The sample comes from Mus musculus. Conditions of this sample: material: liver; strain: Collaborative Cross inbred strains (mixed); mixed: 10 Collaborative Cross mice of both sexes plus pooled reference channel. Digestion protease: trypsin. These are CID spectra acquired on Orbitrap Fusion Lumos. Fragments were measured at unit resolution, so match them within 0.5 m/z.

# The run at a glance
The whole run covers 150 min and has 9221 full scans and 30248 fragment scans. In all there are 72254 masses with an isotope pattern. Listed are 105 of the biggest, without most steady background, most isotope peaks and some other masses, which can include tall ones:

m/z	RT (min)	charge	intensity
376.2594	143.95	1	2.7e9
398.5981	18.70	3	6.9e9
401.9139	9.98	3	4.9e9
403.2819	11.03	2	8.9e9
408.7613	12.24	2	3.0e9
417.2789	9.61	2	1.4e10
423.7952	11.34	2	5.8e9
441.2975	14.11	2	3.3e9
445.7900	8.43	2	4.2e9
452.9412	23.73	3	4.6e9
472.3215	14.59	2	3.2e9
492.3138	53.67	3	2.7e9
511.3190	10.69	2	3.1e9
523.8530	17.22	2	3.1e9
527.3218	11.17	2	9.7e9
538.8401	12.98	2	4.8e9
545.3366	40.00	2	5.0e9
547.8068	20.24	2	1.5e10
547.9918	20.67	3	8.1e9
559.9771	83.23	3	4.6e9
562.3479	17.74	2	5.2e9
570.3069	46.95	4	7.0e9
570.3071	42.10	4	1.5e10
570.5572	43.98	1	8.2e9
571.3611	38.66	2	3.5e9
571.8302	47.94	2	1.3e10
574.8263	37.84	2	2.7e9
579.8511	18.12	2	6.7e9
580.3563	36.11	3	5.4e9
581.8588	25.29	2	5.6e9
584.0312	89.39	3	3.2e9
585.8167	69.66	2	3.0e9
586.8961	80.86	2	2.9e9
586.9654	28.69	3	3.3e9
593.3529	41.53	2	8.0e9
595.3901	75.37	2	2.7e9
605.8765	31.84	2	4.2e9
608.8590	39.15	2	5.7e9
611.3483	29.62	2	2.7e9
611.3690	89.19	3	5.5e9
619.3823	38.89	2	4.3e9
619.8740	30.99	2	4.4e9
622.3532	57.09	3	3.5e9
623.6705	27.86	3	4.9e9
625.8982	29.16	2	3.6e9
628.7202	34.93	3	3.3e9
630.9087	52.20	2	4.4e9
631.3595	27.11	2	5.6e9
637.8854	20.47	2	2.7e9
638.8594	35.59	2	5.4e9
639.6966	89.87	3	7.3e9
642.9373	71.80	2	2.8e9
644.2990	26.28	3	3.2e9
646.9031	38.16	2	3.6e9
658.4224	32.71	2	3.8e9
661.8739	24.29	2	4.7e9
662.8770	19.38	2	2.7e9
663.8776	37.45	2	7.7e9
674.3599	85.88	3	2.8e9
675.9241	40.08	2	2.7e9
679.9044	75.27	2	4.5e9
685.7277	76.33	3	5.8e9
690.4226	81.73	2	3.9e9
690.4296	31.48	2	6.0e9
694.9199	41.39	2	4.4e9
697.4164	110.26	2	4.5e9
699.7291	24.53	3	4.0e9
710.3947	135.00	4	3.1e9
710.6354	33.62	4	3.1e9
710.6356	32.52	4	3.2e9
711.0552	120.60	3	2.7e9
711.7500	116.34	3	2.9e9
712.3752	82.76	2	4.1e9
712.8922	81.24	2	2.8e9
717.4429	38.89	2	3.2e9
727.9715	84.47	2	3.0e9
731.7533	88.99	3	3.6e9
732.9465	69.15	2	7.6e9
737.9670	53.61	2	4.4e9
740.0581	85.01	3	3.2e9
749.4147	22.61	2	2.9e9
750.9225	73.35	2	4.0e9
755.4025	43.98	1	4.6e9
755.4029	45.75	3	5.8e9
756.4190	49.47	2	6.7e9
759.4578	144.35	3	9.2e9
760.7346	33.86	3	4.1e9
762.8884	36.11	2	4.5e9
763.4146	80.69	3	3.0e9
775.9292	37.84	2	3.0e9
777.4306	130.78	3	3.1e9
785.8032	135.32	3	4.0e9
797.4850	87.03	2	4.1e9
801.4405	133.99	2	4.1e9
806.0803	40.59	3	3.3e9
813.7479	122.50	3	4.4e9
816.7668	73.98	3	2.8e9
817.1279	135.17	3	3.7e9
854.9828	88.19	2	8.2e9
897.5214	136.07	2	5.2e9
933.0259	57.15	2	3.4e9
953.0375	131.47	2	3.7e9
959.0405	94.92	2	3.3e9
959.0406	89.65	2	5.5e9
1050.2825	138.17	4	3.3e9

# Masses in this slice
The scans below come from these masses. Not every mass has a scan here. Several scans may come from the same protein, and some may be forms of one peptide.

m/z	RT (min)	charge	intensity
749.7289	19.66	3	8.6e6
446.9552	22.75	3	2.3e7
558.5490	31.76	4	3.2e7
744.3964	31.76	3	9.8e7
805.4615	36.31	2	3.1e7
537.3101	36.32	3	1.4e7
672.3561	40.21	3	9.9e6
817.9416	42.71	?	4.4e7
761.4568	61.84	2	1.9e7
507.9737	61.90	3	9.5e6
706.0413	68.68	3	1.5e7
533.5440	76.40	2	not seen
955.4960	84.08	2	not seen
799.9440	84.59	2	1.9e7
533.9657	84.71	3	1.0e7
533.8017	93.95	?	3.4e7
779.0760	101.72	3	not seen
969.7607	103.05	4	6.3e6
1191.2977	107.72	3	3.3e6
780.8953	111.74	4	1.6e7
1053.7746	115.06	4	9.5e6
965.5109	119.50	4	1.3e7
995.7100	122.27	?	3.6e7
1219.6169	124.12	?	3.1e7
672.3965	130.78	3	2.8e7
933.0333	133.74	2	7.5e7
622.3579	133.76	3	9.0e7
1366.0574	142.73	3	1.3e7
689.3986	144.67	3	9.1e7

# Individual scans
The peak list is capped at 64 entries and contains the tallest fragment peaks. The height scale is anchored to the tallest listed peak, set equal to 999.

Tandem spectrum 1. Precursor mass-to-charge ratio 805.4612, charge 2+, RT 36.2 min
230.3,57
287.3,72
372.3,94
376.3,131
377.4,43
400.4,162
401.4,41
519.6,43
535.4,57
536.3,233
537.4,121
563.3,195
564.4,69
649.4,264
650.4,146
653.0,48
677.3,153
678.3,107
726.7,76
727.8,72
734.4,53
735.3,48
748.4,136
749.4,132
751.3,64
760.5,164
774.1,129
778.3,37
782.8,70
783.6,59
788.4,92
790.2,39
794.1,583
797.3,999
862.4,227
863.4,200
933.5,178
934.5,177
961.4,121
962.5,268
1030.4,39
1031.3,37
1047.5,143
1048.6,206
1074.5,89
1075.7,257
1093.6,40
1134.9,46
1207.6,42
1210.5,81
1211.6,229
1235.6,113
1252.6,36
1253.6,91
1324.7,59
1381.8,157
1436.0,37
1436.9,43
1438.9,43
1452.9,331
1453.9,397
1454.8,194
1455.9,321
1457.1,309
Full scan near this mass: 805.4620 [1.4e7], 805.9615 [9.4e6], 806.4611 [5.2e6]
Assigned peaks: y1 (376.3); y2 (536.3); y3 (649.4); y4 (748.4); y6 (933.5); y7 (1047.5); y8 (1210.5); b1 (287.3); b2 (400.4); b3 (563.3); b4 (677.3); b5 (734.4); b6 (862.4); b7 (961.4); b8 (1074.5); a2 (372.3); a3 (535.4); precursor-17^2+ (797.3); y1 iso1 (377.4); b2 iso1 (401.4); b3 iso1 (564.4); y3 iso1 (650.4)
Top hit: (tmt)-GLYNGQVLC(cam)K(tmt), probability 0.99

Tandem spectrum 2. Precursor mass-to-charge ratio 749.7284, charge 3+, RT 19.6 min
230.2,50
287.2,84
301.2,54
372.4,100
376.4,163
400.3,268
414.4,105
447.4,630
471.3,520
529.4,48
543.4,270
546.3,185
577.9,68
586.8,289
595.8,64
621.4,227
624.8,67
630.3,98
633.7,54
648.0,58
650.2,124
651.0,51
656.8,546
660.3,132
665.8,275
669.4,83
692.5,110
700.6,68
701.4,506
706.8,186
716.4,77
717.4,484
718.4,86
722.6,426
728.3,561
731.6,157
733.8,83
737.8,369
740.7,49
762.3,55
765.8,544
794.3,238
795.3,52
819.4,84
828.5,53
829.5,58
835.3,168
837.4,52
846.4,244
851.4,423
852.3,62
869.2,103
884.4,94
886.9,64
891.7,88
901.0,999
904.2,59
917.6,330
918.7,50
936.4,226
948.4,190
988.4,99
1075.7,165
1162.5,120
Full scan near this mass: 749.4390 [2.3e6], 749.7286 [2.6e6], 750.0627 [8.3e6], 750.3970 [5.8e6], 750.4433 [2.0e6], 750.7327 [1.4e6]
Assigned peaks: y2 (447.4); y3 (546.3); y4 (660.3); y5 (717.4); y6 (846.4); y7 (917.6); y8 (988.4); y9 (1075.7); y10 (1162.5); y11^2+ (650.2); y12^2+ (706.8); b5 (835.3); b6 (948.4); b7^2+ (543.4); b8^2+ (586.8); b10^2+ (665.8); b11^2+ (701.4); b12^2+ (765.8); b13^2+ (794.3); b14^2+ (851.4); b15^2+ (901.0); y6-18 (828.5); y13-18^2+ (762.3); b8-18^2+ (577.9); b9-18^2+ (621.4); b10-18^2+ (656.8); b11-18^2+ (692.5); b9^2+ or y16^3+ (630.3); y5 iso1 (718.4); y7 iso1 (918.7)
Top hit: (tmt)-EM(ox)ISELHSSAAEGNVAK(tmt), probability 0.99

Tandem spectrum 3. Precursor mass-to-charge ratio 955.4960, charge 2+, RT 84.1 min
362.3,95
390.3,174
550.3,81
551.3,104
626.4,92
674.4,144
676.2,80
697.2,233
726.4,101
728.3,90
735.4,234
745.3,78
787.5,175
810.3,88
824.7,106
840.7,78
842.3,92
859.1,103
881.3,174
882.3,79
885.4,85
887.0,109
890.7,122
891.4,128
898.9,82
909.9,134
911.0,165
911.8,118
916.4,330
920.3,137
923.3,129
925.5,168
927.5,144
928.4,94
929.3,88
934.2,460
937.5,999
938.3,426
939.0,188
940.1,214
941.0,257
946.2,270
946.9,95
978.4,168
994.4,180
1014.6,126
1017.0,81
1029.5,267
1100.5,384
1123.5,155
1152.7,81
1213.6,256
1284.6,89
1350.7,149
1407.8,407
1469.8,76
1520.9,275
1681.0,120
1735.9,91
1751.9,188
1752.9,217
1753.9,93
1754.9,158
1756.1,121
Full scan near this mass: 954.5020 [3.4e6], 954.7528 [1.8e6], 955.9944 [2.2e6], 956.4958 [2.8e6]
Assigned peaks: y5 (697.2); y6 (810.3); y7 (881.3); y8 (994.4); y9 (1123.5); y12 (1350.7); y12^2+ (676.2); y13 (1407.8); b1 (390.3); b5 (674.4); b6 (787.5); b7 (916.4); b8 (1029.5); b9 (1100.5); b10 (1213.6); b11 (1284.6); b14 (1735.9); a1 (362.3); y7 iso1 (882.3)
Top hit: (tmt)-C(cam)LGGGLELAIAC(cam)QYR, probability 0.99

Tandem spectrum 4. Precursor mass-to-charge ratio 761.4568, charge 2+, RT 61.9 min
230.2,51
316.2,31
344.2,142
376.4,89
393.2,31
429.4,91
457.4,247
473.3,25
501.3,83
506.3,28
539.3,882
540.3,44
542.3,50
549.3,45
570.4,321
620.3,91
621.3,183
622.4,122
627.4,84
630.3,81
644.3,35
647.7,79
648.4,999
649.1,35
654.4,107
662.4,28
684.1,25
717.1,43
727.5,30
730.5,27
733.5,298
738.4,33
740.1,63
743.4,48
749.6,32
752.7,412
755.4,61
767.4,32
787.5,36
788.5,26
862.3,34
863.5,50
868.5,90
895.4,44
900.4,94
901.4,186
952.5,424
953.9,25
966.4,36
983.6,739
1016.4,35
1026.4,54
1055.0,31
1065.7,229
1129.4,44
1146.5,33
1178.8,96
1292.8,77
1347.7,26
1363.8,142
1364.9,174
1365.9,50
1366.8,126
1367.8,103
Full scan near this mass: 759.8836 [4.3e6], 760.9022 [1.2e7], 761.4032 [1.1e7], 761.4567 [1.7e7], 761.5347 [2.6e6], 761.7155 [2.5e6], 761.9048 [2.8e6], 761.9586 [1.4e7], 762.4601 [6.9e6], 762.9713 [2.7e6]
Assigned peaks: y1 (376.4); y2 (539.3); y3 (654.4); y4 (767.4); y5 (895.4); y6 (952.5); y7 (1065.7); y8 (1178.8); b1 (344.2); b2 (457.4); b3 (570.4); b4 (627.4); b5 (755.4); b6 (868.5); b7 (983.6); b5-17 (738.4); a1 (316.2); a2 (429.4); a3 (542.3); a5 (727.5); precursor-18^2+ (752.7); y2 iso1 (540.3)
Top hit: (tmt)-NLIGQLDYK(tmt), probability 0.99

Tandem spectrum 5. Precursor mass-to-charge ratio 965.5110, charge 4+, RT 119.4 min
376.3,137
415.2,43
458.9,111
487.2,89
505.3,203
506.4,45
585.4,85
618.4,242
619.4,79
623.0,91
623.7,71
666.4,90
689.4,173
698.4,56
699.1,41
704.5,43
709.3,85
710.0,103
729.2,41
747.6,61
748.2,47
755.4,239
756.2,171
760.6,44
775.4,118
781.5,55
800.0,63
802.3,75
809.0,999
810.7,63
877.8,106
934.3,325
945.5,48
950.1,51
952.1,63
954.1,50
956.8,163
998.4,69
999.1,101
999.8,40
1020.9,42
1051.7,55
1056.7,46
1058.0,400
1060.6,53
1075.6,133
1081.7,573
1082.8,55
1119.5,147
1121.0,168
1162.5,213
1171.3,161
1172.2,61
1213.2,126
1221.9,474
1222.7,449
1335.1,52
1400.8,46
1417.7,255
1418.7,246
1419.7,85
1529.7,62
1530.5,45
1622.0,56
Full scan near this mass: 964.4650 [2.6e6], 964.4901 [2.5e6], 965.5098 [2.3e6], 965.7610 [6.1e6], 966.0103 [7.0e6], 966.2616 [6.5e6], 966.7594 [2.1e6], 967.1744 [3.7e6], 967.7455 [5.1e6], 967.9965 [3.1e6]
Assigned peaks: y1 (376.3); y2 (505.3); y3 (618.4); y4 (689.4); y7 (1060.6); y10 (1417.7); y10^2+ (709.3); b4^2+ (458.9); b9^2+ (698.4); b10^2+ (755.4); b12^2+ (877.8); b13^2+ (934.3); b16^2+ (1121.0); b17^2+ (1171.3); b18^2+ (1221.9); b20^2+ (1335.1); y2-18 (487.2); y2 iso1 (506.4); y3 iso1 (619.4); y10 iso1 (1418.7)
Top hit: (tmt)-K(tmt)LESPPPSTNPFLEDETTPEMEELALEK(tmt), probability 0.99

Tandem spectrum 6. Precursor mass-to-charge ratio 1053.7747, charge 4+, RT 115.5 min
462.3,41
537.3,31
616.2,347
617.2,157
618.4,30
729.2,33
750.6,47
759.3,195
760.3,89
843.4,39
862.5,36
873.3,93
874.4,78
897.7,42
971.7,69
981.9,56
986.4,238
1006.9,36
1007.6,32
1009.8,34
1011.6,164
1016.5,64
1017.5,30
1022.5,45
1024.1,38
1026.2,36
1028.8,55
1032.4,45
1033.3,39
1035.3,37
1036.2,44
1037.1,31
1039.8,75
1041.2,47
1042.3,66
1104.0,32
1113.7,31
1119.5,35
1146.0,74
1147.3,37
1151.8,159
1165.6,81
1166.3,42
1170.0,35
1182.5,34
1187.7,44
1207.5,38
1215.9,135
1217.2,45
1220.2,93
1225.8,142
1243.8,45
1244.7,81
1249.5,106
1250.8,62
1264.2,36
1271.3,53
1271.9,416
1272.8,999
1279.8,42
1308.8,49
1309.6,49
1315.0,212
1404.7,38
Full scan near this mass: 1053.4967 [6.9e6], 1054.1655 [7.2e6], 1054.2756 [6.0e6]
Assigned peaks: y6 (759.3); y7 (873.3); y10 (1271.9); b7 (843.4); b25^2+ (1215.9); y8-18 (1011.6); y6 iso1 (760.3)
Top hit: (tmt)-MAGEAGPGSGPGAAGGDGDDSLYPIAVLIDELRNEDVQLR, probability 0.45

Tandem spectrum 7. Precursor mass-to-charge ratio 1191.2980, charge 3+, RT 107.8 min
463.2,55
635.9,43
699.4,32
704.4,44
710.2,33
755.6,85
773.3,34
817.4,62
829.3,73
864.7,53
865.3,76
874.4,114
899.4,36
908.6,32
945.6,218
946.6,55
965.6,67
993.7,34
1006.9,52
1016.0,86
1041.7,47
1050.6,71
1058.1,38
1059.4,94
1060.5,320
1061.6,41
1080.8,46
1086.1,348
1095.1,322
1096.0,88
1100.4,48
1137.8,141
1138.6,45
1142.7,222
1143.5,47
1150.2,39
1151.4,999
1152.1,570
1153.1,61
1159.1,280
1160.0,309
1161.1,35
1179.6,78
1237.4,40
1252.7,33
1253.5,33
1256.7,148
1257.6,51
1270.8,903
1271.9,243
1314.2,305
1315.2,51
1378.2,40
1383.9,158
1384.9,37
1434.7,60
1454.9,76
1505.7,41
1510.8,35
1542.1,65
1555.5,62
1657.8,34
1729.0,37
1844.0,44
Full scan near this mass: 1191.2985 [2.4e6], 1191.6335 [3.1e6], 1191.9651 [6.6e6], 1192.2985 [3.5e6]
Assigned peaks: y2 (463.2); y5 (704.4); y6 (817.4); y7 (945.6); y8 (1060.5); y10 (1270.8); y10^2+ (635.9); y11 (1383.9); y12 (1454.9); y13 (1542.1); y16 (1844.0); b5 (773.3); b6 (874.4); b8 (1100.4); b10^2+ (699.4); b11 (1510.8); b12 (1657.8); b13 (1729.0); b14^2+ (908.6); b15^2+ (965.6); b16^2+ (1016.0); b17^2+ (1059.4); b18^2+ (1095.1); b19^2+ (1151.4); b21^2+ (1256.7); b22^2+ (1314.2); b23^2+ (1378.2); b24^2+ (1434.7); b26^2+ (1505.7); b27^2+ (1555.5); y10-18 (1252.7); y20-18^2+ (1159.1); b17-18^2+ (1050.6); b18-18^2+ (1086.1); b19-18^2+ (1142.7); b11^2+ or b5-18 (755.6); y7 iso1 (946.6); y8 iso1 (1061.6); y10 iso1 (1271.9); y11 iso1 (1384.9)
Top hit: (tmt)-EVESVTPEHC(cam)IFASNTSALPIN(deam)QIAAVSK(tmt), probability 0.95

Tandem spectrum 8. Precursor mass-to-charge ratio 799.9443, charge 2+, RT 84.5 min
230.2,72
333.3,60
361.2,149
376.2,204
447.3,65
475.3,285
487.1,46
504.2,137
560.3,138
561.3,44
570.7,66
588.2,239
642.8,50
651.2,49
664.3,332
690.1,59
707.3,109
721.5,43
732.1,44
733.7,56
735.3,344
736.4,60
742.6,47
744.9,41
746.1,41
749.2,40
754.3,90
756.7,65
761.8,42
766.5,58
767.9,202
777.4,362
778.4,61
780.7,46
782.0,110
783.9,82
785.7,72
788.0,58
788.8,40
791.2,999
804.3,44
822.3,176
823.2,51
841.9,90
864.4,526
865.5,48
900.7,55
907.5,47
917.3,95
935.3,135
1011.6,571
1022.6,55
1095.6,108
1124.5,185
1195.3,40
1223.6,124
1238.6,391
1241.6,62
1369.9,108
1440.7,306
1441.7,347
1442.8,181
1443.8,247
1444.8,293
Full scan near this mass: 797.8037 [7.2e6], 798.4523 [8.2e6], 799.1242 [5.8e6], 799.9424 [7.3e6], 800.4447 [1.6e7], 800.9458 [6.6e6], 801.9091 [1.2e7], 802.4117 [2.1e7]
Assigned peaks: y1 (376.2); y2 (504.2); y3 (664.3); y4 (777.4); y5 (864.4); y6 (1011.6); y7 (1124.5); y8 (1238.6); b1 (361.2); b2 (475.3); b3 (588.2); b4 (735.3); b5 (822.3); b6 (935.3); b7 (1095.6); b8 (1223.6); b5-18 (804.3); b6-18 (917.3); a1 (333.3); a2 (447.3); a3 (560.3); a4 (707.3); a6 (907.5); precursor-18^2+ (791.2); b4 iso1 (736.4); y4 iso1 (778.4); b5 iso1 (823.2); y5 iso1 (865.5)
Top hit: (tmt)-MNLFSLC(cam)QK(tmt), probability 0.99

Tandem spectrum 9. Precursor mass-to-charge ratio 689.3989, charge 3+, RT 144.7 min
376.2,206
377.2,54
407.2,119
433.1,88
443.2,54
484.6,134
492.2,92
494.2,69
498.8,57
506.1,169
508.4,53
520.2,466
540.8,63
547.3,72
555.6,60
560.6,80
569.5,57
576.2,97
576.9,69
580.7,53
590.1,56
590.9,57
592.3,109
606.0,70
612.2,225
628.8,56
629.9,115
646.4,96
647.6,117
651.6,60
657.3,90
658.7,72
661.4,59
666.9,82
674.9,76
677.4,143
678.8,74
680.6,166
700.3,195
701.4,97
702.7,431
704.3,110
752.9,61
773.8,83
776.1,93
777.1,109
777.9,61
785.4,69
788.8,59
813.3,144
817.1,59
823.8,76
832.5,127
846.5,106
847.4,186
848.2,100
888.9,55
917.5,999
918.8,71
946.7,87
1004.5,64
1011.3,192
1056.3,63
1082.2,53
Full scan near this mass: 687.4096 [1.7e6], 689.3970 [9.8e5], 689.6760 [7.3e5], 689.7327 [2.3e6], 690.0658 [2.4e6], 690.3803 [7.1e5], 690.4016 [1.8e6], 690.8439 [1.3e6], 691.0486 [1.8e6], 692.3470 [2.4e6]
Assigned peaks: y4 (492.2); y6 (776.1); y7 (847.4); y8^2+ (506.1); y10^2+ (592.3); y14^2+ (788.8); b4 (700.3); b5 (813.3); b15^2+ (946.7); y5-17 (612.2); b8-18^2+ or y14-18^3+ (520.2); b4 iso1 (701.4); y7 iso1 (848.2)
Top hit: (tmt)-LFPLLATAYAFHFLGR, probability 0.99

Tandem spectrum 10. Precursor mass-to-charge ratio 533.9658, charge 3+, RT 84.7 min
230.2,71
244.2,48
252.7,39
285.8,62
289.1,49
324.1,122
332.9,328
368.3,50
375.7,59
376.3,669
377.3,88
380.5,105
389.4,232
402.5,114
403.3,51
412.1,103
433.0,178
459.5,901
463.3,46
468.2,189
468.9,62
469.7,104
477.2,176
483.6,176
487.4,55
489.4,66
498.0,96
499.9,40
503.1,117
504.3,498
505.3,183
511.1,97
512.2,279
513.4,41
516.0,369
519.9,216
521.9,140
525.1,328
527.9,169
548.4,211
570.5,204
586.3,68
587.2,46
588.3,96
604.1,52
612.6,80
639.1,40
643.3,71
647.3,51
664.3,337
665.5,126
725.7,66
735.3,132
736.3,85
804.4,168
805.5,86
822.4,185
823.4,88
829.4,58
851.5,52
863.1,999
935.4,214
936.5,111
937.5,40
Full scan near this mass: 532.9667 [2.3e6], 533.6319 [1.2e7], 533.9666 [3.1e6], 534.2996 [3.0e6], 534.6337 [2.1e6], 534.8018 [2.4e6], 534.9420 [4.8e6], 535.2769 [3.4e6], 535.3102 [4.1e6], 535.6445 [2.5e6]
Assigned peaks: y1 (376.3); y2 (504.3); y2^2+ (252.7); y3 (664.3); y3^2+ (332.9); y4^2+ (389.4); y5^2+ (433.0); b3 (588.3); b4 (735.3); b4^2+ (368.3); b5 (822.4); b6 (935.4); b6^2+ (468.2); b7^2+ (548.4); b8^2+ (612.6); y2-17 (487.4); y3-17 (647.3); b5-18 (804.4); b6-18^2+ (459.5); precursor-18^3+ (527.9); y1 iso1 (377.3); y2 iso1 (505.3); y3 iso1 (665.5); b5-18 iso1 (805.5); b5 iso1 (823.4); b6 iso1 (936.5)
Top hit: (tmt)-MNLFSLC(cam)QK(tmt) isolated at M+1, probability 0.99

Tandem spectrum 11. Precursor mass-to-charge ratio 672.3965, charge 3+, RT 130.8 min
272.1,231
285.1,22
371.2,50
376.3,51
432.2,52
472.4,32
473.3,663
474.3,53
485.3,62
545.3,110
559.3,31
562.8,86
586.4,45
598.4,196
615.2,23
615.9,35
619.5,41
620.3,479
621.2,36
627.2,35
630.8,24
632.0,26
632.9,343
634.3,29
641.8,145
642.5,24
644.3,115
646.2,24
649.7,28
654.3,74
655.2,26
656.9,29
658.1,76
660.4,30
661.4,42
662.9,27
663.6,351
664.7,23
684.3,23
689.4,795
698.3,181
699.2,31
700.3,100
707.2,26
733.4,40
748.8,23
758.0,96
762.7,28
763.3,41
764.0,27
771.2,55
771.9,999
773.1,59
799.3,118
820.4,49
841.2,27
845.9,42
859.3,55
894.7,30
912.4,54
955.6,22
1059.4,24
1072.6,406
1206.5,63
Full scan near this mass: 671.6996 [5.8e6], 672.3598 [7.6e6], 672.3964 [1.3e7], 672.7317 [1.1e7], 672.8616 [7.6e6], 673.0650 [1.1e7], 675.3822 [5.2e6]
Assigned peaks: y1 (376.3); y2 (473.3); y3 (620.3); y4 (733.4); b8^2+ (562.8); b9^2+ (598.4); b10^2+ (641.8); b11^2+ (698.3); b12^2+ (771.9); b10-18^2+ (632.9); b11-18^2+ (689.4); y2 iso1 (474.3); y3 iso1 (621.2)
Top hit: (tmt)-IHLAVTEMASLFPK(tmt), probability 0.99

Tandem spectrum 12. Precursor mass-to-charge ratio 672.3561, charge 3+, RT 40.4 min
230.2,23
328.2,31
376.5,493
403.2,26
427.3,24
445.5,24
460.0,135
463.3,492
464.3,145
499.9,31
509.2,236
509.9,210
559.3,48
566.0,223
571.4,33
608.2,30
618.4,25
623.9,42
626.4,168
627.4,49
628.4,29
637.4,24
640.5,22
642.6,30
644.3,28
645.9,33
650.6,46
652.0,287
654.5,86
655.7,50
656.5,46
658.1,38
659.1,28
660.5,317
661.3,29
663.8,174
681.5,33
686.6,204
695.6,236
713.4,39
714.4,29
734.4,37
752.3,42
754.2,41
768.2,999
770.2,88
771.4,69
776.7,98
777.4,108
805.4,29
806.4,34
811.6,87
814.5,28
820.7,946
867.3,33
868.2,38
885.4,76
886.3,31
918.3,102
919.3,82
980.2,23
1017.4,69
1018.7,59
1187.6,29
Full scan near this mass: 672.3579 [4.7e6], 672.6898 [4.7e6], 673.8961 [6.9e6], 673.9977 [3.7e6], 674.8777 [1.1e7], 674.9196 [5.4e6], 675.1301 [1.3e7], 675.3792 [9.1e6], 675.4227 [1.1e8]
Assigned peaks: y1 (376.5); y2 (463.3); y3 (626.4); y4 (713.4); y5 (770.2); y6 (885.4); y7^2+ (499.9); b4 (734.4); b5 (805.4); b6 (918.3); b6^2+ (460.0); b7 (1017.4); b7^2+ (509.2); b8^2+ (566.0); b10^2+ (652.0); b11^2+ (695.6); b12^2+ (776.7); b13^2+ (820.7); y5-18 (752.3); y6-18 (867.3); b12-18^2+ (768.2); b13-18^2+ (811.6); y2 iso1 (464.3); y3 iso1 (627.4); y6 iso1 (886.3)
Top hit: (tmt)-DC(cam)TQAIVLDGSYSK(tmt), probability 0.99

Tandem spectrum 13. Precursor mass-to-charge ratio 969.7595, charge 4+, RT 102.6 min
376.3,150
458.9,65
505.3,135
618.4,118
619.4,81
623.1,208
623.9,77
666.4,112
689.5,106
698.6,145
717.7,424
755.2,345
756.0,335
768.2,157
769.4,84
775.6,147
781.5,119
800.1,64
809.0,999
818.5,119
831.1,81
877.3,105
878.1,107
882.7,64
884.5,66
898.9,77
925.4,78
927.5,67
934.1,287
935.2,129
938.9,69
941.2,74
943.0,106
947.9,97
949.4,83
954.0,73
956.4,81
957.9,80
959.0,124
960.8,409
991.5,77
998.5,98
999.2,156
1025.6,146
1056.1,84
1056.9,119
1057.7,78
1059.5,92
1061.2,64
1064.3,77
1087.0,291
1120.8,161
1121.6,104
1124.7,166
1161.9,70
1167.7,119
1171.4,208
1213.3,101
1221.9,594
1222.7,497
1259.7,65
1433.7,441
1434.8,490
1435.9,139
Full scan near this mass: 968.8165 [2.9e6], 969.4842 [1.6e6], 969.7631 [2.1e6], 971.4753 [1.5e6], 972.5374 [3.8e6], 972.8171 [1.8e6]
Assigned peaks: y1 (376.3); y2 (505.3); y3 (618.4); y4 (689.5); y10 (1433.7); y10^2+ (717.7); y11^2+ (768.2); y12^2+ (818.5); b4^2+ (458.9); b9^2+ (698.6); b10^2+ (755.2); b13^2+ (934.1); b14^2+ (998.5); b15^2+ (1056.1); b16^2+ (1120.8); b17^2+ (1171.4); b18^2+ (1221.9); y10 iso1 (1434.8)
Top hit: (tmt)-K(tmt)LESPPPSTNPFLEDETTPEM(ox)EELALEK(tmt) isolated at M+1, probability 0.98

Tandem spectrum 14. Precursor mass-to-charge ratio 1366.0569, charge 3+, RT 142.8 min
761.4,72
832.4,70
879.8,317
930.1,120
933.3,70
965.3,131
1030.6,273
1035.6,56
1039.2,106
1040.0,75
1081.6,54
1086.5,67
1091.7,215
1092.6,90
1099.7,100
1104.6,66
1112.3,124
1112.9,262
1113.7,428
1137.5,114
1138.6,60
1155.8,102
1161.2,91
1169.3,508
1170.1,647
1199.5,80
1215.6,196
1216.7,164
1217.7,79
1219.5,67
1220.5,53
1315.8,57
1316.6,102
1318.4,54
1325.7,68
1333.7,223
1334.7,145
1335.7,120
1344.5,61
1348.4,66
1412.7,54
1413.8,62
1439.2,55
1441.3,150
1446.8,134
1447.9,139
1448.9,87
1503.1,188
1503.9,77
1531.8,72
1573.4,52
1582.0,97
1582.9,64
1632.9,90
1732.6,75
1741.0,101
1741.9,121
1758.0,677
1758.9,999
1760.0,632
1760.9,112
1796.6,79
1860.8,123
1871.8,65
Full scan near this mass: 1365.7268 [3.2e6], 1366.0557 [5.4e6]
Assigned peaks: y4 (761.4); y5 (832.4); y8 (1091.7); y10 (1333.7); y11 (1446.8); y14 (1758.0); y14^2+ (879.8); b7 (1086.5); b8 (1215.6); b14^2+ (930.1); b16^2+ (1039.2); b17^2+ (1112.9); b18^2+ (1169.3); y14-17 (1741.0); y8 iso1 (1092.6); b8 iso1 (1216.7); y10 iso1 (1334.7); y11 iso1 (1447.9); y14-17 iso1 (1741.9)
Top hit: (tmt)-LHM(ox)VNFVEPVGLNYSMFIPTLLNQGTTAQQEK(tmt) isolated at M+2, probability 0.60 / (tmt)-LHMVNFVEPVGLNYSM(ox)FIPTLLNQGTTAQQEK(tmt) isolated at M+2, probability 0.10 / (tmt)-LHM(ox)VNFVEPVGLNYSMFIPTLLN(deam)QGTTAQQEK(tmt) isolated at M+1, probability 0.10

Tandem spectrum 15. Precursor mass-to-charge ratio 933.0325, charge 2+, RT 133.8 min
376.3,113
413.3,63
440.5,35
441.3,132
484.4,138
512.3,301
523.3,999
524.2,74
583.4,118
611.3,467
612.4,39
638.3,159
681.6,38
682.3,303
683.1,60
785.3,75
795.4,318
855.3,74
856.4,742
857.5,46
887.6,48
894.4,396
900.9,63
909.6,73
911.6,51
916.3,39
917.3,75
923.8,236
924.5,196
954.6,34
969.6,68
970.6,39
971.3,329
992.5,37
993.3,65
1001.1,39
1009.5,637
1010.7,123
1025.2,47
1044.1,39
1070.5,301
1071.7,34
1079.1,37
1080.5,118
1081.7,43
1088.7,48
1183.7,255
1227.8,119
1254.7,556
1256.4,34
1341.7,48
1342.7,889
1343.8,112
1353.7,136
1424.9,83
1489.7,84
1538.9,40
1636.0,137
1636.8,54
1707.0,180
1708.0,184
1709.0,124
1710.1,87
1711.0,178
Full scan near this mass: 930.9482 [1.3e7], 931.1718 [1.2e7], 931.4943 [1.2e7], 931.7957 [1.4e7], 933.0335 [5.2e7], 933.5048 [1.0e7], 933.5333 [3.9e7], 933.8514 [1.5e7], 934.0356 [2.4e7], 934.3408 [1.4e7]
Assigned peaks: y1 (376.3); y2 (523.3); y3 (638.3); y4 (785.3); y5 (856.4); y6 (971.3); y7 (1070.5); y8 (1183.7); y9 (1254.7); y10 (1353.7); y11 (1424.9); y12 (1538.9); b2 (441.3); b3 (512.3); b4 (611.3); b5 (682.3); b6 (795.4); b7 (894.4); b8 (1009.5); b9 (1080.5); b10 (1227.8); b11 (1342.7); b12 (1489.7); b8-17 (992.5); a2 (413.3); a3 (484.4); a4 or y8-18^2+ (583.4); precursor-18^2+ (923.8); y2 iso1 (524.2); b4 iso1 (612.4); b5 iso1 (683.1); y5 iso1 (857.5); b8 iso1 (1010.7); b11 iso1 (1343.8)
Top hit: (tmt)-PNAVALVDAFDFK(tmt), probability 0.99

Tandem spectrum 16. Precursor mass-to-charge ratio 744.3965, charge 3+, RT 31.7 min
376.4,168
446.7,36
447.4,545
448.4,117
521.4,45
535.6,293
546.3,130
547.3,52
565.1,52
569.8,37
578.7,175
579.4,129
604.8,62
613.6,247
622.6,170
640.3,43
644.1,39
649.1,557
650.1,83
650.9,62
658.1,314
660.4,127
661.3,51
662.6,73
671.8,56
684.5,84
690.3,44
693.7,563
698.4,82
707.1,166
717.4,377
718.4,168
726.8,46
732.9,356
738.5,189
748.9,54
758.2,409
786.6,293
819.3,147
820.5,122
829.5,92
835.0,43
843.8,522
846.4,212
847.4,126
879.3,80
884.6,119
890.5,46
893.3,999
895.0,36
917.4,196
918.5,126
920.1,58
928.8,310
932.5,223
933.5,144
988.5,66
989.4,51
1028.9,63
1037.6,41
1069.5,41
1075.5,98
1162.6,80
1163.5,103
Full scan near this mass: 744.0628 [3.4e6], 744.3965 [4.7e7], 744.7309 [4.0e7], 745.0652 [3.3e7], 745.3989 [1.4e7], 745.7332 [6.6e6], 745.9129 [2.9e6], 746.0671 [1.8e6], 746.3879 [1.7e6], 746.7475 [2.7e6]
Against scan 2, the neutral mass is about 16.00 Da lighter. The peaks in common include scan 2's y4, y5, y6, y7, y8, y9, y10 and y12^2+. Moved by the same mass, divided by the ion's charge: scan 2's b5 to 819.3, b6 to 932.5, b8^2+ to 578.7, b10^2+ to 658.1, b11^2+ to 693.7.
Assigned peaks: y1 (376.4); y2 (447.4); y3 (546.3); y4 (660.4); y5 (717.4); y6 (846.4); y7 (917.4); y8 (988.5); y9 (1075.5); y10 (1162.6); y12^2+ (707.1); b4 (690.3); b5 (819.3); b6 (932.5); b7 (1069.5); b8^2+ (578.7); b9^2+ (622.6); b10^2+ (658.1); b11^2+ (693.7); b12^2+ (758.2); b13^2+ (786.6); b14^2+ (843.8); b15^2+ (893.3); b16^2+ (928.8); y6-17 (829.5); b8-18^2+ (569.8); b11-18^2+ (684.5); b12-18^2+ (748.9); precursor-18^3+ (738.5); y2 iso1 (448.4); y3 iso1 (547.3); y4 iso1 (661.3); y5 iso1 (718.4); y6 iso1 (847.4); y7 iso1 (918.5); b6 iso1 (933.5); y8 iso1 (989.4)
Top hit: (tmt)-EMISELHSSAAEGNVAK(tmt), probability 0.99

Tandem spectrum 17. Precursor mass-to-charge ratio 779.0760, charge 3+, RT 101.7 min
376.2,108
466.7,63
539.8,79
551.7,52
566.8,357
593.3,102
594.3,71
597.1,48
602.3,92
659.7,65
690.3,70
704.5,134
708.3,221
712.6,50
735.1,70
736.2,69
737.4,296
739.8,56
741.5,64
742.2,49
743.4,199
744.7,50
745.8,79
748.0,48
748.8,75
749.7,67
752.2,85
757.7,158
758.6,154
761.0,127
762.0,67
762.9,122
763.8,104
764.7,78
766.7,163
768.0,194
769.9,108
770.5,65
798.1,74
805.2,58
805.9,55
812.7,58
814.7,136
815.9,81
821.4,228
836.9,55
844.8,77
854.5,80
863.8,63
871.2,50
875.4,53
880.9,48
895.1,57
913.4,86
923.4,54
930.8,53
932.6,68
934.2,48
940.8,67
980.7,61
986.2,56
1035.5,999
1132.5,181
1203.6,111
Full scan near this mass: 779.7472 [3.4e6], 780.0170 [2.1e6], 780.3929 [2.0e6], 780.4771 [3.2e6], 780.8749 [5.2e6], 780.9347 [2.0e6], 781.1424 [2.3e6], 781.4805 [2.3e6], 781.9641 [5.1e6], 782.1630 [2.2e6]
Assigned peaks: none
Top hit: unknown

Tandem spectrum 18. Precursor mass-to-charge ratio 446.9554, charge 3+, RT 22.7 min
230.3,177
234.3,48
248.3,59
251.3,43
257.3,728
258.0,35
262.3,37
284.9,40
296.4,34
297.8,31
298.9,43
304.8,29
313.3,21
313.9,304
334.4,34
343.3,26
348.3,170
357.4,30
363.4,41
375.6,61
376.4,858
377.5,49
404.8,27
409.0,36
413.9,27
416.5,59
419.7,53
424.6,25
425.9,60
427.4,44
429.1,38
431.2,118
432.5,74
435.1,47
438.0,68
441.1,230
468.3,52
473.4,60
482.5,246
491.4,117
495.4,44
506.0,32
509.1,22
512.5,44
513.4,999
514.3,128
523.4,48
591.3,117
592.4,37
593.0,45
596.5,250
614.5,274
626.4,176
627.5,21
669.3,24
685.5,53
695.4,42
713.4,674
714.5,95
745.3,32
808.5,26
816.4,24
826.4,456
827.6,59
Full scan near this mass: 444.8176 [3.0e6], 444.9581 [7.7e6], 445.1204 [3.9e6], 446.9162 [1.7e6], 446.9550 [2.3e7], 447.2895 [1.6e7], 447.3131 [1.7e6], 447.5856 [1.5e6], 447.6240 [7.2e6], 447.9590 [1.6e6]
Assigned peaks: y1 (376.4); y2 (513.4); y3 (626.4); y3^2+ (313.9); b4 (614.5); b5 (713.4); b7^2+ (482.5); b4-18 (596.5); b5-18^2+ (348.3); y2^2+ or b3^2+ (257.3); y5 or b6 (826.4); precursor-18^3+ (441.1); y1 iso1 (377.5); y2 iso1 (514.3); y3 iso1 (627.5); b5 iso1 (714.5)
Top hit: (tmt)-VSPTVLHK(tmt), probability 0.99

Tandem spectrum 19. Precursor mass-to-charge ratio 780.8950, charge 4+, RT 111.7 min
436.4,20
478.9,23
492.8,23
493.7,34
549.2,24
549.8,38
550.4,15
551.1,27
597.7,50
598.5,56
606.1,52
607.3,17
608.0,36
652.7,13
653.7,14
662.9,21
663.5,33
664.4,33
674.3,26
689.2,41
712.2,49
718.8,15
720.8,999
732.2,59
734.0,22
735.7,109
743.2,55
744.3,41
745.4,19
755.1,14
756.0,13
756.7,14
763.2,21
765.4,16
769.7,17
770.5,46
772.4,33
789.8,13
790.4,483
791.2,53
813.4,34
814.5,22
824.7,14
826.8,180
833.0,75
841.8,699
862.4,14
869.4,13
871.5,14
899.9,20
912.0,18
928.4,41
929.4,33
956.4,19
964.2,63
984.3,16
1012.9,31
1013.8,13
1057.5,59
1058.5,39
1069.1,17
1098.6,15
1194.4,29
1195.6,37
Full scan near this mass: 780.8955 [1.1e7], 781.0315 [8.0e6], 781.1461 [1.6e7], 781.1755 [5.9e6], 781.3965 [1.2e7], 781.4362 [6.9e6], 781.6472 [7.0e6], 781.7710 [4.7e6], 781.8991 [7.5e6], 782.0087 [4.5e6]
Assigned peaks: y6 (813.4); y7 (928.4); y8 (1057.5); y9 (1194.4); y11^2+ (735.7); y13^2+ (841.8); b10^2+ (720.8); b12^2+ (826.8); b13^2+ (899.9); y6 iso1 (814.5); y8 iso1 (1058.5)
Top hit: (tmt)-REIENLILNDPDFQHEDYNFLTR, probability 0.99

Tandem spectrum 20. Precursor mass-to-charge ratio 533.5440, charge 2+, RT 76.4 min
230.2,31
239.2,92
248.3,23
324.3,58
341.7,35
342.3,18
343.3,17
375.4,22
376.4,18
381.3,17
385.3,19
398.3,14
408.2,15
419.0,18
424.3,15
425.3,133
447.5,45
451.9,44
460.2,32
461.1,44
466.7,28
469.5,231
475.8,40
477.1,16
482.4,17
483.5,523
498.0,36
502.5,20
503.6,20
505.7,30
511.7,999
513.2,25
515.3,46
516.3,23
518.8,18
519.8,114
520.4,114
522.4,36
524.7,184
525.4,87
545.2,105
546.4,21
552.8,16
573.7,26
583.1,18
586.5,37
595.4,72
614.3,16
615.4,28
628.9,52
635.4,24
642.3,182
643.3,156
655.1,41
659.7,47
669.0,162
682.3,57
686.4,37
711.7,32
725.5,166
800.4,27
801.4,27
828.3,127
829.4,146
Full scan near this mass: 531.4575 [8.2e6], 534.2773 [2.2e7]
Assigned peaks: none
Top hit: no confident match

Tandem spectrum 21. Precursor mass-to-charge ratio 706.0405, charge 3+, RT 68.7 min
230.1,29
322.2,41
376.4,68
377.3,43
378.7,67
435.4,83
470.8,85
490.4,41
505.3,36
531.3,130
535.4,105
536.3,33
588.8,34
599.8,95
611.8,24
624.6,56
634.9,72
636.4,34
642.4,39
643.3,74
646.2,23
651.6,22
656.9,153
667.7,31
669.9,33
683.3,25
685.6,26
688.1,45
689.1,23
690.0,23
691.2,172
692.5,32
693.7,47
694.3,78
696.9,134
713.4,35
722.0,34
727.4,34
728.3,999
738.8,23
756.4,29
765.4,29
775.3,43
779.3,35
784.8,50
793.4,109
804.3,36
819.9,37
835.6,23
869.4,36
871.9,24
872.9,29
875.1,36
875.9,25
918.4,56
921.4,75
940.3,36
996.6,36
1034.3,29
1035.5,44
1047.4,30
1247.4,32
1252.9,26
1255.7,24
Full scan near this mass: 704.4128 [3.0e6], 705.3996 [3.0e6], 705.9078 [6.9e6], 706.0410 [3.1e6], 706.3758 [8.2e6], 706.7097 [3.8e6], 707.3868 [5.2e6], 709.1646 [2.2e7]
Assigned peaks: y5 (531.3); y6 (691.2); y7 (804.3); y8 (918.4); y9 (1047.4); y10^2+ (588.8); y11 (1247.4); b3 (643.3); b4 (756.4); b5 (869.4); b5^2+ (435.4); b6^2+ (470.8); b7^2+ (535.4); b8^2+ (599.8); b9^2+ (656.9); b10^2+ (713.4); b11^2+ (793.4); y13-18^2+ or a4 (728.3)
Top hit: (tmt)-LYHLLAEENLC(cam)PASTR, probability 0.99

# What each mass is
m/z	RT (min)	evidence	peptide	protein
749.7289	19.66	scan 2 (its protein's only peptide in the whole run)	(tmt)-EM(ox)ISELHSSAAEGNVAK(tmt)	Nudt12 (rests on one peptide)
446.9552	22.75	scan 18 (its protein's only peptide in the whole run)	(tmt)-VSPTVLHK(tmt)	Gpcpd1 (rests on one peptide)
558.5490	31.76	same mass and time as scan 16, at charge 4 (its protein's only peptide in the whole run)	(tmt)-EMISELHSSAAEGNVAK(tmt)	Nudt12 (rests on one peptide)
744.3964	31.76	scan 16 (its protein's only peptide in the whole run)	(tmt)-EMISELHSSAAEGNVAK(tmt)	Nudt12 (rests on one peptide)
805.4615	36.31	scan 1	(tmt)-GLYNGQVLC(cam)K(tmt)	Hadha
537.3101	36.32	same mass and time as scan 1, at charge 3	(tmt)-GLYNGQVLC(cam)K(tmt)	Hadha
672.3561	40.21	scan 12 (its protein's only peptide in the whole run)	(tmt)-DC(cam)TQAIVLDGSYSK(tmt)	Rpap3 (rests on one peptide)
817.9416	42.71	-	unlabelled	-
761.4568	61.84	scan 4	(tmt)-NLIGQLDYK(tmt)	Hadha
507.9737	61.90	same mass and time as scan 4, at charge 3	(tmt)-NLIGQLDYK(tmt)	Hadha
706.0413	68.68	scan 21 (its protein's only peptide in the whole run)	(tmt)-LYHLLAEENLC(cam)PASTR	Ticam1 (rests on one peptide)
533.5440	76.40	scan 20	unlabelled	-
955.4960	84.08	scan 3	(tmt)-C(cam)LGGGLELAIAC(cam)QYR	Hadha
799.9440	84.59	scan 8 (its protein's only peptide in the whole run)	(tmt)-MNLFSLC(cam)QK(tmt)	Nek6 (rests on one peptide)
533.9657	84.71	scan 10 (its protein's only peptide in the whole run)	(tmt)-MNLFSLC(cam)QK(tmt) isolated at M+1	Nek6 (rests on one peptide)
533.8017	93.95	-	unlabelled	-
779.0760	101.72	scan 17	unlabelled	-
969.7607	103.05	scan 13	(tmt)-K(tmt)LESPPPSTNPFLEDETTPEM(ox)EELALEK(tmt) isolated at M+1	Vps53
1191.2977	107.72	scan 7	(tmt)-EVESVTPEHC(cam)IFASNTSALPIN(deam)QIAAVSK(tmt)	Hadha
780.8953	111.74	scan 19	(tmt)-REIENLILNDPDFQHEDYNFLTR	Acox1
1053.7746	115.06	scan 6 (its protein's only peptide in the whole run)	(tmt)-MAGEAGPGSGPGAAGGDGDDSLYPIAVLIDELRNEDVQLR (only a guess)	Ppp2r1b, if the peptide is right (rests on one peptide)
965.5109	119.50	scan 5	(tmt)-K(tmt)LESPPPSTNPFLEDETTPEMEELALEK(tmt)	Vps53
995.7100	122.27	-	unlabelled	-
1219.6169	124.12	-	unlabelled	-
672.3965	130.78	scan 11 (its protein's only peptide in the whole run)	(tmt)-IHLAVTEMASLFPK(tmt)	Git1 (rests on one peptide)
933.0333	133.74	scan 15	(tmt)-PNAVALVDAFDFK(tmt)	Acox1
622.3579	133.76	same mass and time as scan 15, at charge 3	(tmt)-PNAVALVDAFDFK(tmt)	Acox1
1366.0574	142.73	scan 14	(tmt)-LHM(ox)VNFVEPVGLNYSMFIPTLLNQGTTAQQEK(tmt) isolated at M+2 (uncertain)	Acox1, if the peptide is right
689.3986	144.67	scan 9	(tmt)-LFPLLATAYAFHFLGR	Acox1

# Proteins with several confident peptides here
- Scans 1, 3, 4 and 7: 4 peptides of Trifunctional enzyme subunit alpha, mitochondrial (Hadha, Q8BMS1). These scans cover residues 145-159, 341-350, 428-436 and 461-489 of its 763 residues.
- Scans 9, 15 and 19: 3 peptides of Peroxisomal acyl-coenzyme A oxidase 1 (Acox1, Q9R0H0). These scans cover residues 34-56, 331-346 and 601-613 of its 661 residues. Scan 14 may belong here too.